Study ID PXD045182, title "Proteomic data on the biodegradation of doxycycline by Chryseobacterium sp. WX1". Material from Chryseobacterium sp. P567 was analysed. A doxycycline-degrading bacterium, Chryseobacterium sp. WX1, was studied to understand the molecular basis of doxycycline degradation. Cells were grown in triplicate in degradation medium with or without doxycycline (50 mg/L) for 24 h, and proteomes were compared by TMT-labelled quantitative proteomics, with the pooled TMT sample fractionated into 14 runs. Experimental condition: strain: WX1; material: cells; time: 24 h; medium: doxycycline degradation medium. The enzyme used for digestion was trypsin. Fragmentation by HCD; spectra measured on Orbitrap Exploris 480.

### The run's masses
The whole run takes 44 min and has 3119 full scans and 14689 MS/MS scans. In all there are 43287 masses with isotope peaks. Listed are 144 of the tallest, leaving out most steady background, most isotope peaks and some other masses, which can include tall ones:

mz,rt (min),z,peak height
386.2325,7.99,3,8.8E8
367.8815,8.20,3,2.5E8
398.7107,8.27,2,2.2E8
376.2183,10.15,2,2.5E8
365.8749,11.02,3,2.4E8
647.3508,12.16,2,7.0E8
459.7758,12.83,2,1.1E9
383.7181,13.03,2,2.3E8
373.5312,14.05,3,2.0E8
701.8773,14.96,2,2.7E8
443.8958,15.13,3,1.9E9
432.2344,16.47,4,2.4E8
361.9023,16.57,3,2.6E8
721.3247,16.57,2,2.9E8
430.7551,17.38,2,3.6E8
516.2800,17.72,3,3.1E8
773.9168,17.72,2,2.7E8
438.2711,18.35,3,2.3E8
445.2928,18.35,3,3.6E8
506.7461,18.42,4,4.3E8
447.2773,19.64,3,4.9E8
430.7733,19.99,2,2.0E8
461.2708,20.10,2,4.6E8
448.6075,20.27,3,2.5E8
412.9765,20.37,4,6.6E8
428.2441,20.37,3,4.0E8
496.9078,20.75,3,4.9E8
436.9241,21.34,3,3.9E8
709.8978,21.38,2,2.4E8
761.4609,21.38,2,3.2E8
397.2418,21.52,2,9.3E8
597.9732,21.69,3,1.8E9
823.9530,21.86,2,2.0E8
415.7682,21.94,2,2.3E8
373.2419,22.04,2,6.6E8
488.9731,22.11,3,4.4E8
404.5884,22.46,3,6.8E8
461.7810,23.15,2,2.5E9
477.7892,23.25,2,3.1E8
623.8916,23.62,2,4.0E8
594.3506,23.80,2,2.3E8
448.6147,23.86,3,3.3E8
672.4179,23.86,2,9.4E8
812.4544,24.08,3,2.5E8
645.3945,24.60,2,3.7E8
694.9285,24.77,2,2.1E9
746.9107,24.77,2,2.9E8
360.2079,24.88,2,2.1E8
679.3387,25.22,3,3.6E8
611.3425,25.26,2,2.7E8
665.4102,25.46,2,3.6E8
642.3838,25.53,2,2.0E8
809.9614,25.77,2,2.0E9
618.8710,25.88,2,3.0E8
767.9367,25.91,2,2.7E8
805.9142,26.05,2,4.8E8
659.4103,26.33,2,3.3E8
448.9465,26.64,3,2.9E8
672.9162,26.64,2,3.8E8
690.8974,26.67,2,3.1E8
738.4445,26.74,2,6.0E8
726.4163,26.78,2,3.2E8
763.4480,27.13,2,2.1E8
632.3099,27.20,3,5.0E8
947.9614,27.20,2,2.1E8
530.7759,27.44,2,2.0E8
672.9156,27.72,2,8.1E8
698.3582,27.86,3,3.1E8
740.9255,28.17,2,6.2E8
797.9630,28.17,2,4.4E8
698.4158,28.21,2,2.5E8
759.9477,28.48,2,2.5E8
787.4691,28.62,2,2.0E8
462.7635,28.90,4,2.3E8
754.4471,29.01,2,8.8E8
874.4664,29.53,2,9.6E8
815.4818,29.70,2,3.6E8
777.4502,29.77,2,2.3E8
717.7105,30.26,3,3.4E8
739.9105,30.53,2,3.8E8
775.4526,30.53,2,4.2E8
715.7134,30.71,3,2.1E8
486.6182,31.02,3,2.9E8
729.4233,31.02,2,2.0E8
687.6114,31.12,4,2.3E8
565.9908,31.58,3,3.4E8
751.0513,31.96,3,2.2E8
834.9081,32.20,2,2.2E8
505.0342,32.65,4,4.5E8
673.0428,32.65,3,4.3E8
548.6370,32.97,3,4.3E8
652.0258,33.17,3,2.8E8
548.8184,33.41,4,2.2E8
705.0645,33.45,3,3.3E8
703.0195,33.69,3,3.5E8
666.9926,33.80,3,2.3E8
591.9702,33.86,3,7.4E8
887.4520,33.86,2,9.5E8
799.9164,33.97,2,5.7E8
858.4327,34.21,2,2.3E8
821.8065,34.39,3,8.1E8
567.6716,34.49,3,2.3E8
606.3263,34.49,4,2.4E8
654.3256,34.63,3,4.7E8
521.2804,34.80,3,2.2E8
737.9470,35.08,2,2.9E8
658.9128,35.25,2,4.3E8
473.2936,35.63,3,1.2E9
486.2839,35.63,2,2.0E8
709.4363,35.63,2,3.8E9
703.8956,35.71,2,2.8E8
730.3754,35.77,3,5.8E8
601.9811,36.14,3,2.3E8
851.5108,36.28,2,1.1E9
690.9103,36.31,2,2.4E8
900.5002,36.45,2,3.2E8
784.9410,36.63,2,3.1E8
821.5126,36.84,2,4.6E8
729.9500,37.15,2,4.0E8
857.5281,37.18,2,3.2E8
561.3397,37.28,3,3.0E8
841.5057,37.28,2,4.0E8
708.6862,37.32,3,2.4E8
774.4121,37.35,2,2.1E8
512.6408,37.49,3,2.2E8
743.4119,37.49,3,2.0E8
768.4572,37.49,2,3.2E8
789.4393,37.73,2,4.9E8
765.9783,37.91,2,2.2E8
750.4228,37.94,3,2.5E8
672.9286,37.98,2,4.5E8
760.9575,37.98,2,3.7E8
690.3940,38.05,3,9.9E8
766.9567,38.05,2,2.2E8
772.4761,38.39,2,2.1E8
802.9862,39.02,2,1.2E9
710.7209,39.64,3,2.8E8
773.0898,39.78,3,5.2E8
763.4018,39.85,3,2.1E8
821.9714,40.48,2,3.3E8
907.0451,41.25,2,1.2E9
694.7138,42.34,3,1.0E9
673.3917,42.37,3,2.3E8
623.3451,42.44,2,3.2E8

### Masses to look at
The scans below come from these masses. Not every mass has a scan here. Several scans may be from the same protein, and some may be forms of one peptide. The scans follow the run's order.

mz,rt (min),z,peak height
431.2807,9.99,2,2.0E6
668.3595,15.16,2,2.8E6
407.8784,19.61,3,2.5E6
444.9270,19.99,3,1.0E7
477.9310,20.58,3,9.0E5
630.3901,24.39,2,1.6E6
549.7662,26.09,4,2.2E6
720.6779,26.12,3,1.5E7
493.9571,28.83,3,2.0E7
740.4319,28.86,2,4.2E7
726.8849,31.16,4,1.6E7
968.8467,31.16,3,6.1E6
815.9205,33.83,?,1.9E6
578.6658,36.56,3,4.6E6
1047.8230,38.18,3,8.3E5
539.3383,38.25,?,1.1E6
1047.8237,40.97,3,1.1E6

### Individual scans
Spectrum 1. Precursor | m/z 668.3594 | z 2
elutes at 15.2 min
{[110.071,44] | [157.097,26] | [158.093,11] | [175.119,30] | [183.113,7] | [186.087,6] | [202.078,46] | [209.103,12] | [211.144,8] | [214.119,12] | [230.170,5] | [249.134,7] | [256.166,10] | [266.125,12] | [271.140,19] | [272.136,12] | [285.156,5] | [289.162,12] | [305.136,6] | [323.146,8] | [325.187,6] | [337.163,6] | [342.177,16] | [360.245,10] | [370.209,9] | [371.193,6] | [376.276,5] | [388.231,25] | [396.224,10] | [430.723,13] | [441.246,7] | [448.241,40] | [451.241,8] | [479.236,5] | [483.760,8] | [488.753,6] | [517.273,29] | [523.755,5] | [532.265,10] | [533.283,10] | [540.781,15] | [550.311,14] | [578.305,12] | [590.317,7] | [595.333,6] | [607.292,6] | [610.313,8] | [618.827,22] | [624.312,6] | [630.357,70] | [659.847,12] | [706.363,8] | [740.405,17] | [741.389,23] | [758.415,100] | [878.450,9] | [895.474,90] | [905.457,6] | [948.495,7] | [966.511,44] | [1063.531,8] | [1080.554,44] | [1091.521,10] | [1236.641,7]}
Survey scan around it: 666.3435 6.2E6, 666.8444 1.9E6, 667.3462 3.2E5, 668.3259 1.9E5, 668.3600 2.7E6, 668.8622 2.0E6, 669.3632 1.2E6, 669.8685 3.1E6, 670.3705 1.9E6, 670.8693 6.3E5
Peak assignments: Imm-H at 110.071, b2 at 157.097, y1-NH3 at 158.093, y1 at 175.119, int. NA at 186.087, int. AH at 209.103, int. VN at 214.119, b3 at 256.166, int. HQ at 266.125, int. GVN at 271.140, y2-NH3 at 272.136, int. VNA at 285.156, y2 at 289.162, int. NAH at 323.146, int. AHQ at 337.163, int. GVNA at 342.177, b4 at 370.209, int. QLE at 371.193, y3 at 388.231, b5 at 441.246, y7²⁺ at 448.241, y8²⁺ at 483.760, y4 at 517.273, y9-NH3²⁺ at 532.265, y9²⁺ at 540.781, a6 at 550.311, b6 at 578.305, y10²⁺ at 590.317, y11-NH3²⁺ at 610.313, y11²⁺ at 618.827, y5 at 630.357, precursor-NH3²⁺ at 659.847, b7 at 706.363, y6-H2O at 740.405, y6-NH3 at 741.389, y6 at 758.415, y7-NH3 at 878.450, y7 at 895.474, b9 at 948.495, y8 at 966.511, y9-NH3 at 1063.531, y9 at 1080.554, y11 at 1236.641
Potential peptides:
1. VGVNAHQLEVNR: 0.99

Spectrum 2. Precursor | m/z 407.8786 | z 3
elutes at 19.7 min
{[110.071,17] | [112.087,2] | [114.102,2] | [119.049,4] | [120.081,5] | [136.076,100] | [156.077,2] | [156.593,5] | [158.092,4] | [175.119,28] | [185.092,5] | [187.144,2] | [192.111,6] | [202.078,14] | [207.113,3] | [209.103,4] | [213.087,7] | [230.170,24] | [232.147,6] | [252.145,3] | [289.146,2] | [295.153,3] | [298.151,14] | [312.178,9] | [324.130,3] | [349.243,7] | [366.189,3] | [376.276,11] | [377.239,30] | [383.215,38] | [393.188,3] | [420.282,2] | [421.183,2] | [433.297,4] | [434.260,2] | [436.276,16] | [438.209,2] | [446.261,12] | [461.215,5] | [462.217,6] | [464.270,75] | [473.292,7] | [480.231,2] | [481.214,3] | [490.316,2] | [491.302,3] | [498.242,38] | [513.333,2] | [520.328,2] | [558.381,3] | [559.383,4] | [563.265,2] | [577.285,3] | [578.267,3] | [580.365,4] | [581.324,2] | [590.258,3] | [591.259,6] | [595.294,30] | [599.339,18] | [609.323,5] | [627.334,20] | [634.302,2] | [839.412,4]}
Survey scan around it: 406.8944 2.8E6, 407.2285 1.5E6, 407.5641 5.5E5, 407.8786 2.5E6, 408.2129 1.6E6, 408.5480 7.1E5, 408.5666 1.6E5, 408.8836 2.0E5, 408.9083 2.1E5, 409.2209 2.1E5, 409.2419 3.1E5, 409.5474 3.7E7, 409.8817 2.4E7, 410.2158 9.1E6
Peak assignments: Imm-H at 110.071, Imm-R-NH3 at 112.087, Imm-F at 120.081, Imm-Y at 136.076, y2²⁺ at 156.593, y1-NH3 at 158.092, y1 at 175.119, int. PD-CO at 185.092, y3²⁺ at 192.111, int. AH at 209.103, int. PD at 213.087, whole tag at 230.170, y5-H2O²⁺ at 289.146, y2-NH3 at 295.153, y5²⁺ at 298.151, y2 at 312.178, int. DAH at 324.130, a1 at 349.243, y3-NH3 at 366.189, b1 at 377.239, y3 at 383.215, int. PDAH at 421.183, a2 at 436.276, b2-H2O at 446.261, b2 at 464.270, y4-H2O at 480.231, y4-NH3 at 481.214, y4 at 498.242, y5-H2O at 577.285, y5-NH3 at 578.267, y5 at 595.294, a3 at 599.339, b3-H2O at 609.323, b3 at 627.334, b5 at 839.412
Potential peptides:
1. [TMT6plex]-FSYPDAHR: 0.99

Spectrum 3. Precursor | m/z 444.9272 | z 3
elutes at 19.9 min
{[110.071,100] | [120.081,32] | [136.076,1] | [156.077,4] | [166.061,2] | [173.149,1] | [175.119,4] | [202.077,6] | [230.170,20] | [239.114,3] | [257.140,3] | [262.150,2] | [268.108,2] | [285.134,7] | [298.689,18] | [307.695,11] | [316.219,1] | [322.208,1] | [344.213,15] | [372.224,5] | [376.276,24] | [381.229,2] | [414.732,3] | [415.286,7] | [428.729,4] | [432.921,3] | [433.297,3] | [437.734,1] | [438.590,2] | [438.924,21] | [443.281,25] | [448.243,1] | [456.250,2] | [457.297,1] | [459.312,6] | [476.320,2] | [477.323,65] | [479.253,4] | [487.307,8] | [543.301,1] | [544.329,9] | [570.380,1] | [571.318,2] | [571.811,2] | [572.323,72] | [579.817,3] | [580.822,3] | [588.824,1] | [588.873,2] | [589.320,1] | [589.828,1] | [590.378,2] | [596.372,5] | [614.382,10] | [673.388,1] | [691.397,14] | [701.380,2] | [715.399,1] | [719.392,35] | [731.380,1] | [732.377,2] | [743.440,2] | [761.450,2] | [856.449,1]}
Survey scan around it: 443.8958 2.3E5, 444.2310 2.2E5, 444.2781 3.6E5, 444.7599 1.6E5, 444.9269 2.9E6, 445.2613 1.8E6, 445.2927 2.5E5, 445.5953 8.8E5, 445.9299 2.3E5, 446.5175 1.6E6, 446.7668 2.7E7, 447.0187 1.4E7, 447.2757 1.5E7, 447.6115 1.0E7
Peak assignments: Imm-H at 110.071, Imm-F at 120.081, whole tag at 230.170, int. HT at 239.114, int. FH-CO at 257.140, int. FH at 285.134, y3-H2O²⁺ at 298.689, y3²⁺ at 307.695, a1 at 316.219, b1 at 344.213, y4-H2O²⁺ at 372.224, y1 at 376.276, y4²⁺ at 381.229, a2 at 415.286, b5²⁺ at 428.729, precursor-H2O³⁺ at 438.924, b2 at 443.281, y2-H2O at 459.312, y2 at 477.323, b6²⁺ at 479.253, a3 at 544.329, b3 at 572.323, y3-H2O at 596.372, y3 at 614.382, a4 at 691.397, b4-H2O at 701.380, b4 at 719.392, y4-H2O at 743.440, y4 at 761.450, b5 at 856.449
Potential peptides:
1. [TMT6plex]-NVEFHTK[TMT6plex]: 0.99

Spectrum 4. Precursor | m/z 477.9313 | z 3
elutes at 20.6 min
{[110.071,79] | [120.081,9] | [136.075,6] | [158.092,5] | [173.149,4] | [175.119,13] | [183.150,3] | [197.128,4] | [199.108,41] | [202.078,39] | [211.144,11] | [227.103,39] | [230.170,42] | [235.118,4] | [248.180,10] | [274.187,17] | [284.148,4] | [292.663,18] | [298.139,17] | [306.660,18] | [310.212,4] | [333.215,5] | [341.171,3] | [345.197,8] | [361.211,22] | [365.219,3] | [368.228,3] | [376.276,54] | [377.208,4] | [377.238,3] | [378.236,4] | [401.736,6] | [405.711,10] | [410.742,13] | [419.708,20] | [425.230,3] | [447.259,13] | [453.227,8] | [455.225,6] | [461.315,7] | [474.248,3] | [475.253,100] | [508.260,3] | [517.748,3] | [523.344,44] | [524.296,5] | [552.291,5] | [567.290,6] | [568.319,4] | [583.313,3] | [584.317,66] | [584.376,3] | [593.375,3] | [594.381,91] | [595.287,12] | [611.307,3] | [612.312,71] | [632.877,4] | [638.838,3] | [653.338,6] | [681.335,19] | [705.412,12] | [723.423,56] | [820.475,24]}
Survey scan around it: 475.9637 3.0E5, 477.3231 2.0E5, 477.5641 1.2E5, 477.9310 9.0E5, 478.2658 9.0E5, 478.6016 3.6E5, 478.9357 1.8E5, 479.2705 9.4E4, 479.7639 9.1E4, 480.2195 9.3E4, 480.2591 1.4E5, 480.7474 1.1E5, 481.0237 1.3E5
Peak assignments: Imm-H at 110.071, Imm-F at 120.081, int. PE-CO at 199.108, int. PE at 227.103, whole tag at 230.170, int. HP at 235.118, int. PEA at 298.139, b3²⁺ at 306.660, a1 at 333.215, b1 at 361.211, y1 at 376.276, y5-H2O²⁺ at 401.736, y5²⁺ at 410.742, b5²⁺ at 419.708, a2 at 447.259, b6²⁺ at 455.225, b2 at 475.253, y2 at 523.344, a3 at 584.317, y3 at 594.381, b3-NH3 at 595.287, b3 at 612.312, y4-H2O at 705.412, y4 at 723.423, y5 at 820.475
Potential peptides:
1. [TMT6plex]-MNHPEAFK[TMT6plex]: 0.99

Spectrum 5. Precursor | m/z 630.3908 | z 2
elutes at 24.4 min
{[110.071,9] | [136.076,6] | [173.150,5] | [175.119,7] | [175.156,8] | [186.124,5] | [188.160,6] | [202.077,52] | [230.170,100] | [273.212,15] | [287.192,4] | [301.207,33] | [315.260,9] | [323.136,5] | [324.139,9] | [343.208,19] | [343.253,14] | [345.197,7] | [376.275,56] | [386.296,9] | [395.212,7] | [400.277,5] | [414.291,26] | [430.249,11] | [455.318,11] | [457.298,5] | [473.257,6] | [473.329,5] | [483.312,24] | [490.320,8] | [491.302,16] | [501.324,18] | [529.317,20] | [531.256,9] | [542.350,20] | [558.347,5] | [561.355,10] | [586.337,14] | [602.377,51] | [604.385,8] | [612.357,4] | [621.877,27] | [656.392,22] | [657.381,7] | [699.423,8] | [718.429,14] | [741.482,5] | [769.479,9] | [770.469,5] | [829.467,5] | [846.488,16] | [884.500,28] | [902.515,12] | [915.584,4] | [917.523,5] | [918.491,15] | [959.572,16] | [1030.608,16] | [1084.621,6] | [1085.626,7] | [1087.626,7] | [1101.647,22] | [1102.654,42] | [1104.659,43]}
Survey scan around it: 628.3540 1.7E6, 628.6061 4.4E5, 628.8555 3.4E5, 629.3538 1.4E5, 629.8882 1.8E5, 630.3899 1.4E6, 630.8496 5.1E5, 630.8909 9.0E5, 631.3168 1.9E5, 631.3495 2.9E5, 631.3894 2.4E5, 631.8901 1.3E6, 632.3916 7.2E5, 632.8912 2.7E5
Peak assignments: whole tag at 230.170, a1 at 315.260, b1 at 343.253, y1 at 376.275, b2 at 457.298, y2 at 490.320, a3 at 558.347, y3 at 561.355, b3 at 586.337, precursor-NH3²⁺ at 621.877, b4 at 699.423, b5 at 770.469, b6 at 884.500, y6 at 917.523
Potential peptides:
1. [TMT6plex]-LNEIANK[TMT6plex]: 0.80

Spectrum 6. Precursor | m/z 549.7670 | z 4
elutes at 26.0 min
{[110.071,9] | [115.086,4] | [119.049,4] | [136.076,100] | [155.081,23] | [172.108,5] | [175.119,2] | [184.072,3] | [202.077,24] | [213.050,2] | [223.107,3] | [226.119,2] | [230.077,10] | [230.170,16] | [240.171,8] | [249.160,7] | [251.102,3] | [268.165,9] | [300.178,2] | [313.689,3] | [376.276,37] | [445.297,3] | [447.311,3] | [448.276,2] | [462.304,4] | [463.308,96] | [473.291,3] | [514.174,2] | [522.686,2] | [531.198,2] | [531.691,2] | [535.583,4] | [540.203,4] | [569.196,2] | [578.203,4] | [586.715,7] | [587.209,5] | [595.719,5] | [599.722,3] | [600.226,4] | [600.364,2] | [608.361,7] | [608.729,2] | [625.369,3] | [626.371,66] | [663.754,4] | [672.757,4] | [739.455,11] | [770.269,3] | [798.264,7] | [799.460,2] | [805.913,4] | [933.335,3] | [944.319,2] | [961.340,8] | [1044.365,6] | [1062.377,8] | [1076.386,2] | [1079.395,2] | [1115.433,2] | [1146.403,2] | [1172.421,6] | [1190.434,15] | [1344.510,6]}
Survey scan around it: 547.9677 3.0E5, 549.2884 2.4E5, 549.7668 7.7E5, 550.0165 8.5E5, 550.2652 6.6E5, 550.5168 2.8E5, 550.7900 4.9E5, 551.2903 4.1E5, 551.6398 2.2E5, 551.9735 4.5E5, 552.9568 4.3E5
Peak assignments: Imm-H at 110.071, Imm-Y at 136.076, int. PG at 155.081, b2-NH3 at 213.050, int. YS-CO at 223.107, int. QP at 226.119, b2 at 230.077, whole tag at 230.170, int. YS at 251.102, int. PGL at 268.165, y3²⁺ at 313.689, y1 at 376.276, y2-H2O at 445.297, y2 at 463.308, b9-H2O²⁺ at 522.686, b9²⁺ at 531.691, b10-H2O²⁺ at 586.715, b10-NH3²⁺ at 587.209, b10²⁺ at 595.719, y3-H2O at 608.361, y3 at 626.371, b12-H2O²⁺ at 663.754, b12²⁺ at 672.757, y4 at 739.455, a7 at 770.269, b7 at 798.264, b9-H2O at 1044.365, b9 at 1062.377, b10-H2O at 1172.421, b10 at 1190.434, b12 at 1344.510
Potential peptides:
1. NDNDSDHYTQPGLLYSK[TMT6plex]: 0.99

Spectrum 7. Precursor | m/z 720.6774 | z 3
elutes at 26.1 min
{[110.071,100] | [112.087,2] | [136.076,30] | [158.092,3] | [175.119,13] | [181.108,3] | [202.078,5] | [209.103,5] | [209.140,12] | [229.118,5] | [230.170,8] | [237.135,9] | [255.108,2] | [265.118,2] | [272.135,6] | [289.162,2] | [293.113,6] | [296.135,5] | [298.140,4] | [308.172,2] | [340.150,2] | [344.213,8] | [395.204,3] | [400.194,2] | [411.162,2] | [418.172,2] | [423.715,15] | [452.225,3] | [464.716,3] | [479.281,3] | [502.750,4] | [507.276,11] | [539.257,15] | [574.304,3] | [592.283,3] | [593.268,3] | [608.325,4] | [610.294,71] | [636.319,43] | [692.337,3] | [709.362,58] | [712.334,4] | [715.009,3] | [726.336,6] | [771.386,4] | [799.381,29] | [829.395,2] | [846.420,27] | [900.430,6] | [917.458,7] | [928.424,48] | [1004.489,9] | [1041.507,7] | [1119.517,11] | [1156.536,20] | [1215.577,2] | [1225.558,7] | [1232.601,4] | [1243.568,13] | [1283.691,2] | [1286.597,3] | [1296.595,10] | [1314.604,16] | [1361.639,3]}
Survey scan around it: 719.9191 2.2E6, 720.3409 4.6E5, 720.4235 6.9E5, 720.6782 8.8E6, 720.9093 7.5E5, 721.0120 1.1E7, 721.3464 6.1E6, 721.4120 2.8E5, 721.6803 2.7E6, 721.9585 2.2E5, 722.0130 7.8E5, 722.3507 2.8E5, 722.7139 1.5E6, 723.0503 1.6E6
Peak assignments: Imm-H at 110.071, Imm-R-NH3 at 112.087, Imm-Y at 136.076, y1-NH3 at 158.092, y1 at 175.119, int. AH-CO at 181.108, int. AH at 209.103, int. HV-CO at 209.140, int. LD at 229.118, whole tag at 230.170, int. HV at 237.135, int. YE-CO at 265.118, y2-NH3 at 272.135, y2 at 289.162, int. YE at 293.113, int. SAH at 296.135, int. AHV at 308.172, b1 at 344.213, int. SAHV at 395.204, int. DSAH at 411.162, y7²⁺ at 423.715, y3 at 452.225, a2 at 479.281, y9²⁺ at 502.750, b2 at 507.276, y4 at 539.257, y5-H2O at 592.283, y5-NH3 at 593.268, a3 at 608.325, y5 at 610.294, b3 at 636.319, y6-NH3 at 692.337, y6 at 709.362, precursor-NH3³⁺ at 715.009, b10²⁺ at 726.336, a4 at 771.386, b4 at 799.381, y7-NH3 at 829.395, y7 at 846.420, y8-NH3 at 900.430, y8 at 917.458, b5 at 928.424, y9 at 1004.489, b6 at 1041.507, y10 at 1119.517, b7 at 1156.536, y11-NH3 at 1215.577, b8-H2O at 1225.558, y11 at 1232.601, b8 at 1243.568, b9-H2O at 1296.595, b9 at 1314.604, y12 at 1361.639
Potential peptides:
1. [TMT6plex]-NYEYELDSAHVASYNR: 0.99

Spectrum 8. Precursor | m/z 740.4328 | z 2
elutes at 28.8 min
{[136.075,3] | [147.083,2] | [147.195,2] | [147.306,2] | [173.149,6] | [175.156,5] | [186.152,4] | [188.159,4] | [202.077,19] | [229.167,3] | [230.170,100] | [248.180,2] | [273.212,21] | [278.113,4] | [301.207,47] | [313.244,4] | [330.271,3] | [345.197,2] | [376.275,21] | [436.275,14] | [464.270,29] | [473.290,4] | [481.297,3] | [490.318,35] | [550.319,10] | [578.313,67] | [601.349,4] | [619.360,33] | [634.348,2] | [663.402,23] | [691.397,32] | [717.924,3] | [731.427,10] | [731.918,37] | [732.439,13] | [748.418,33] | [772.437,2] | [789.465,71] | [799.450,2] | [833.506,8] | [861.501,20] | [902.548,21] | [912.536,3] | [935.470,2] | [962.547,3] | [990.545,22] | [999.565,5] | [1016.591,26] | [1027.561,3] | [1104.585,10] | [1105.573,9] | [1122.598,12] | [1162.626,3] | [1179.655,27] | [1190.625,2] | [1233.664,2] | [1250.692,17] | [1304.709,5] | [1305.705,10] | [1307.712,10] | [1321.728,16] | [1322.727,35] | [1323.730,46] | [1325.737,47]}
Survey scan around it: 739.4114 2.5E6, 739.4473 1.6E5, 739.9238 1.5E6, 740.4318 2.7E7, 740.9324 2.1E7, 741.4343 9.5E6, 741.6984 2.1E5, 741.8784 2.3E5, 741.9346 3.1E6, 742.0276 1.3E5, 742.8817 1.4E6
Peak assignments: Imm-Y at 136.075, whole tag at 230.170, a1 at 273.212, int. YN at 278.113, b1 at 301.207, y1 at 376.275, a2 at 436.275, b2 at 464.270, y2-NH3 at 473.290, y2 at 490.318, a3 at 550.319, b3 at 578.313, y3-H2O at 601.349, y3 at 619.360, a4 at 663.402, b4 at 691.397, precursor-H2O²⁺ at 731.427, precursor-NH3²⁺ at 731.918, y4 at 732.439, b5 at 748.418, y5-NH3 at 772.437, y5 at 789.465, a6 at 833.506, b6 at 861.501, y6 at 902.548, a7 at 962.547, b7 at 990.545, y7-NH3 at 999.565, y7 at 1016.591, b8 at 1104.585, y8-NH3 at 1162.626, y8 at 1179.655
Potential peptides:
1. [TMT6plex]-AYNIGIENK[TMT6plex]: 0.99

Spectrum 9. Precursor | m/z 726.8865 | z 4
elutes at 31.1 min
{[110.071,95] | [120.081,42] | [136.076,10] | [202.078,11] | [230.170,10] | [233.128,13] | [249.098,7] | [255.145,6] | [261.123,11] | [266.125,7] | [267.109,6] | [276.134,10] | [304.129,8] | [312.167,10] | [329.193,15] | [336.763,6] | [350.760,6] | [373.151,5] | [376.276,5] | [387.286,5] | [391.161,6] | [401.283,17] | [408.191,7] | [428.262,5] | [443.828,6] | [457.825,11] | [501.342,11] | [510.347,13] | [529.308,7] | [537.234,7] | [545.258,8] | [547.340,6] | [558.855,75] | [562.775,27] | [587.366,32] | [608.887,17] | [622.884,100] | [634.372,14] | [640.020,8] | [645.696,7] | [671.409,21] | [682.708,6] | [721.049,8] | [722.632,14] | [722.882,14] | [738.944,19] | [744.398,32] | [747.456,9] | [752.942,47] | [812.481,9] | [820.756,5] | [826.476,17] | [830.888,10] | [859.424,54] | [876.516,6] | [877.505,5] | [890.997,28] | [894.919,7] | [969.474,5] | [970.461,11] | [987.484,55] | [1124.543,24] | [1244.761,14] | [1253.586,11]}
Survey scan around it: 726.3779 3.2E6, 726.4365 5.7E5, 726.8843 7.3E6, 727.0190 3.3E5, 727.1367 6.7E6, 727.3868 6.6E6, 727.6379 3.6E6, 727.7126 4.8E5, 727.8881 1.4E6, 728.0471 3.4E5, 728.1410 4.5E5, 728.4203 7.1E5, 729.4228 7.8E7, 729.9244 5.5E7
Peak assignments: Imm-H at 110.071, Imm-F at 120.081, Imm-Y at 136.076, whole tag at 230.170, int. PY-CO at 233.128, int. EH-H2O at 249.098, y2-NH3 at 255.145, int. PY at 261.123, int. HQ at 266.125, int. EH at 267.109, y3-NH3 at 312.167, y3 at 329.193, b2²⁺ at 350.760, b3²⁺ at 401.283, int. PYF at 408.191, y4 at 428.262, b4²⁺ at 457.825, b5²⁺ at 501.342, y5 at 529.308, int. PYFE at 537.234, b6²⁺ at 558.855, y10²⁺ at 562.775, b7²⁺ at 587.366, b8²⁺ at 622.884, b13³⁺ at 640.020, b9²⁺ at 671.409, b14³⁺ at 682.708, b15³⁺ at 721.049, precursor-NH3⁴⁺ at 722.632, precursor-NH3⁴⁺ iso1 at 722.882, y7 at 744.398, b10²⁺ at 752.942, b11²⁺ at 826.476, y14²⁺ at 830.888, y8 at 859.424, b12²⁺ at 890.997, y16²⁺ at 894.919, y9-H2O at 969.474, y9-NH3 at 970.461, y9 at 987.484, y10 at 1124.543, b8 at 1244.761, y11 at 1253.586
Potential peptides:
1. [TMT6plex]-K[TMT6plex]LTLSN[Deamidated]GAPYFEHQDSQTVGPR: 0.99

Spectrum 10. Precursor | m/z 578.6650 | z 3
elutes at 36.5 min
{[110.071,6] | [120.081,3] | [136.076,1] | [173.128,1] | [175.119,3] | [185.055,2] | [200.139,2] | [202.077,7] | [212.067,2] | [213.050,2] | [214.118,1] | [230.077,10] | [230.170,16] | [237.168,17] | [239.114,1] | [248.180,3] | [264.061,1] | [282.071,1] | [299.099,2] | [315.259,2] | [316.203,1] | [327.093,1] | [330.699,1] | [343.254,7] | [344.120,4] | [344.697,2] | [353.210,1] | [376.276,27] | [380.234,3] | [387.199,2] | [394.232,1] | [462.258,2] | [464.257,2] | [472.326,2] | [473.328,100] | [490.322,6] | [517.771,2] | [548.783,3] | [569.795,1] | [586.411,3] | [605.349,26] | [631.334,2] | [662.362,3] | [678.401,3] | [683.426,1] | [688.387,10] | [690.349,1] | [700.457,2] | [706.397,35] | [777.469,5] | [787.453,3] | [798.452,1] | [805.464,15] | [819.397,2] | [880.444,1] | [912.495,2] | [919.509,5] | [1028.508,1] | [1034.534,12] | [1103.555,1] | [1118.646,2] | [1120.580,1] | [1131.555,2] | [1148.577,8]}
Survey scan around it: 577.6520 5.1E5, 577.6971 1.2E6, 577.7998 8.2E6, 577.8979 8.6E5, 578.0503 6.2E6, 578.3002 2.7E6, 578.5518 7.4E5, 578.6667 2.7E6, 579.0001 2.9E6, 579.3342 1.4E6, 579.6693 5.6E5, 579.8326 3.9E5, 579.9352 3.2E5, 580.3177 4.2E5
Peak assignments: Imm-F at 120.081, int. VN at 214.118, int. ND at 230.077, whole tag at 230.170, y2²⁺ at 237.168, a1 at 315.259, b1 at 343.254, int. NDN at 344.120, y1 at 376.276, y2 at 473.328, b2 at 490.322, y3 at 586.411, b3 at 605.349, a4 at 678.401, y4-NH3 at 683.426, b4-H2O at 688.387, y4 at 700.457, b4 at 706.397, a5 at 777.469, b5-H2O at 787.453, y5-NH3 at 798.452, b5 at 805.464, y6-NH3 at 912.495, b6 at 919.509, b7 at 1034.534, a8 at 1120.580, b8-NH3 at 1131.555, b8 at 1148.577
Potential peptides:
1. [TMT6plex]-LFDTVNDNLPK[TMT6plex]: 0.99

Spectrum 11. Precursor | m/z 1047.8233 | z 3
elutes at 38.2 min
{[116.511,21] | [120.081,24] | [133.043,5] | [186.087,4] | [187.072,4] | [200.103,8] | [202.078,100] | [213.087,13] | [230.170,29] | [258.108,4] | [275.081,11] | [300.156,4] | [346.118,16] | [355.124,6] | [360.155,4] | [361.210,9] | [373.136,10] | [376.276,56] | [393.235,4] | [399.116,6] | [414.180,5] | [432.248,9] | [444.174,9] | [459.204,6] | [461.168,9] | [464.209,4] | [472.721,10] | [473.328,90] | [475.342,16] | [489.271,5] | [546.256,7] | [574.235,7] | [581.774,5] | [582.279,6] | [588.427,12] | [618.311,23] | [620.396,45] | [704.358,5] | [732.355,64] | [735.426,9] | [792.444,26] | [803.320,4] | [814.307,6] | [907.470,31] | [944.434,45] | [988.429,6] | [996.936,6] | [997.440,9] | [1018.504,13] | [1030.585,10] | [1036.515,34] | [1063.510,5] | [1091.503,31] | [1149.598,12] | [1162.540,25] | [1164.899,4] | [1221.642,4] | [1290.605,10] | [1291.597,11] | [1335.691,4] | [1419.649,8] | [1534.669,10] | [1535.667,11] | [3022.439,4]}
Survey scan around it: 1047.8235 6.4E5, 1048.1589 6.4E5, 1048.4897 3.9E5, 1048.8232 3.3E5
Peak assignments: Imm-F at 120.081, Imm-C(cam) at 133.043, int. NA at 186.087, int. GE at 187.072, int. AQ at 200.103, int. PD at 213.087, whole tag at 230.170, int. QE at 258.108, int. C[Carbamidomethyl]N at 275.081, int. C[Carbamidomethyl]NA at 346.118, int. QED-H2O at 355.124, int. PDF at 360.155, b1 at 361.210, int. QED at 373.136, y1 at 376.276, b2 at 432.248, int. AQED at 444.174, int. LC[Carbamidomethyl]NA at 459.204, y2 at 473.328, b3 at 489.271, b4 at 618.311, y3 at 620.396, a5 at 704.358, b5 at 732.355, y4 at 735.426, y5 at 792.444, y6 at 907.470, b7 at 944.434, y7-H2O at 1018.504, y7 at 1036.515, a8 at 1063.510, b8 at 1091.503, y8 at 1149.598, b9 at 1162.540, b10 at 1290.605, b10 iso1 at 1291.597, b11 at 1419.649, b12 at 1534.669, b12 iso1 at 1535.667
Potential peptides:
1. [TMT6plex]-MAGENPDFAQEDLC[Carbamidomethyl]NAIEN[Deamidated]GDFPK[TMT6plex]: 0.99

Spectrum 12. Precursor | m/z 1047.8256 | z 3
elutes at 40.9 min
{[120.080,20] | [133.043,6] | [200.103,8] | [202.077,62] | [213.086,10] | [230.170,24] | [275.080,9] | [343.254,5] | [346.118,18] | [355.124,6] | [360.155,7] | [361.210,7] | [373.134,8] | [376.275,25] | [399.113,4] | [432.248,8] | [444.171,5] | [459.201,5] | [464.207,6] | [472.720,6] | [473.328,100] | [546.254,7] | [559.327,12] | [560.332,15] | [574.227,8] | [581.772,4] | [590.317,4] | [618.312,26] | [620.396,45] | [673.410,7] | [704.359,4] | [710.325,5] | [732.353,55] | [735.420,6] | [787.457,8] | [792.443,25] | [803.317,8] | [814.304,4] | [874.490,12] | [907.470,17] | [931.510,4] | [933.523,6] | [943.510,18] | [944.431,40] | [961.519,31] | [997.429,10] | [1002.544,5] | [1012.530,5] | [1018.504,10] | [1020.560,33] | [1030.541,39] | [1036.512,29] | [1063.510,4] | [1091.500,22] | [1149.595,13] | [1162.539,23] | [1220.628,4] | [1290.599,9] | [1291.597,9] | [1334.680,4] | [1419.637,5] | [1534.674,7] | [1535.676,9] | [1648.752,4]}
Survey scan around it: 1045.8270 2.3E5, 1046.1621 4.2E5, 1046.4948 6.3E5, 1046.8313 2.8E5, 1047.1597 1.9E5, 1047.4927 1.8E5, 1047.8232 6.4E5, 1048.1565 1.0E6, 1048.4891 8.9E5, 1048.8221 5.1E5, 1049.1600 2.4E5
Same precursor as scan 11, but 3 min later. Recurring here: that scan's y1, y2, y3, y4, y5, y6, y7 and y8.
Peak assignments: Imm-F at 120.080, Imm-C(cam) at 133.043, int. AQ at 200.103, int. PD at 213.086, whole tag at 230.170, int. C[Carbamidomethyl]N at 275.080, int. C[Carbamidomethyl]NA at 346.118, int. QED-H2O at 355.124, int. PDF at 360.155, b1 at 361.210, int. QED at 373.134, y1 at 376.275, b2 at 432.248, int. AQED at 444.171, int. LC[Carbamidomethyl]NA at 459.201, y2 at 473.328, a4 at 590.317, b4 at 618.312, y3 at 620.396, a5 at 704.359, b5 at 732.353, y4 at 735.420, y5 at 792.443, y6 at 907.470, b7 at 944.431, y7-H2O at 1018.504, y7 at 1036.512, a8 at 1063.510, b8 at 1091.500, y8 at 1149.595, b9 at 1162.539, y9 at 1220.628, b10 at 1290.599, b10 iso1 at 1291.597, y10 at 1334.680, b11 at 1419.637, b12 at 1534.674, b12 iso1 at 1535.676
Potential peptides:
1. [TMT6plex]-MAGENPDFAQEDLC[Carbamidomethyl]NAIEN[Deamidated]GDFPK[TMT6plex]: 0.99

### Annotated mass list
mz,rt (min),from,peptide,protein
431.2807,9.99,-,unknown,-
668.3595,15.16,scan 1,VGVNAHQLEVNR,Catalase (A0A411DP06)
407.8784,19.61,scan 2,[TMT6plex]-FSYPDAHR,Catalase (A0A411DP06)
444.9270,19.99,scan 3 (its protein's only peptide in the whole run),[TMT6plex]-NVEFHTK[TMT6plex],Cytochrome ubiquinol oxidase subunit I (A0AAD1DX79) (rests on one peptide)
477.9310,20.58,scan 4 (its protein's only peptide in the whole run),[TMT6plex]-MNHPEAFK[TMT6plex],rplT (rests on one peptide)
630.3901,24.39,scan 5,[TMT6plex]-LNEIANK[TMT6plex] (uncertain),-
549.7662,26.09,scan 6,NDNDSDHYTQPGLLYSK[TMT6plex],Catalase (A0A411DP06)
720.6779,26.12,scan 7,[TMT6plex]-NYEYELDSAHVASYNR,Catalase (A0A411DP06)
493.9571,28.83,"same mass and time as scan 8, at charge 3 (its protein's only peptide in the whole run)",[TMT6plex]-AYNIGIENK[TMT6plex],Uncharacterized protein (A0A411DLY9) (rests on one peptide)
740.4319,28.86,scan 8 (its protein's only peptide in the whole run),[TMT6plex]-AYNIGIENK[TMT6plex],Uncharacterized protein (A0A411DLY9) (rests on one peptide)
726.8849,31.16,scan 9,[TMT6plex]-K[TMT6plex]LTLSN[Deamidated]GAPYFEHQDSQTVGPR,Catalase (A0A411DP06)
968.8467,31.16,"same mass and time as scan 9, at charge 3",[TMT6plex]-K[TMT6plex]LTLSN[Deamidated]GAPYFEHQDSQTVGPR,Catalase (A0A411DP06)
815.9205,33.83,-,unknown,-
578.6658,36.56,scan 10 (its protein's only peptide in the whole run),[TMT6plex]-LFDTVNDNLPK[TMT6plex],DUF1801 domain-containing protein (A0A411DK55) (rests on one peptide)
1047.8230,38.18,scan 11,[TMT6plex]-MAGENPDFAQEDLC[Carbamidomethyl]NAIEN[Deamidated]GDFPK[TMT6plex],Catalase (A0A411DP06)
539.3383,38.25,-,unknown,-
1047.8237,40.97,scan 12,[TMT6plex]-MAGENPDFAQEDLC[Carbamidomethyl]NAIEN[Deamidated]GDFPK[TMT6plex],Catalase (A0A411DP06)

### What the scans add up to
- Scans 1, 2, 6, 7, 9, 11 and 12: 6 peptides of Catalase (EU348_13065, A0A411DP06, Chryseobacterium indologenes). These scans cover residues 5-26, 232-255, 335-342, 345-356 and 398-430 of its 495 residues.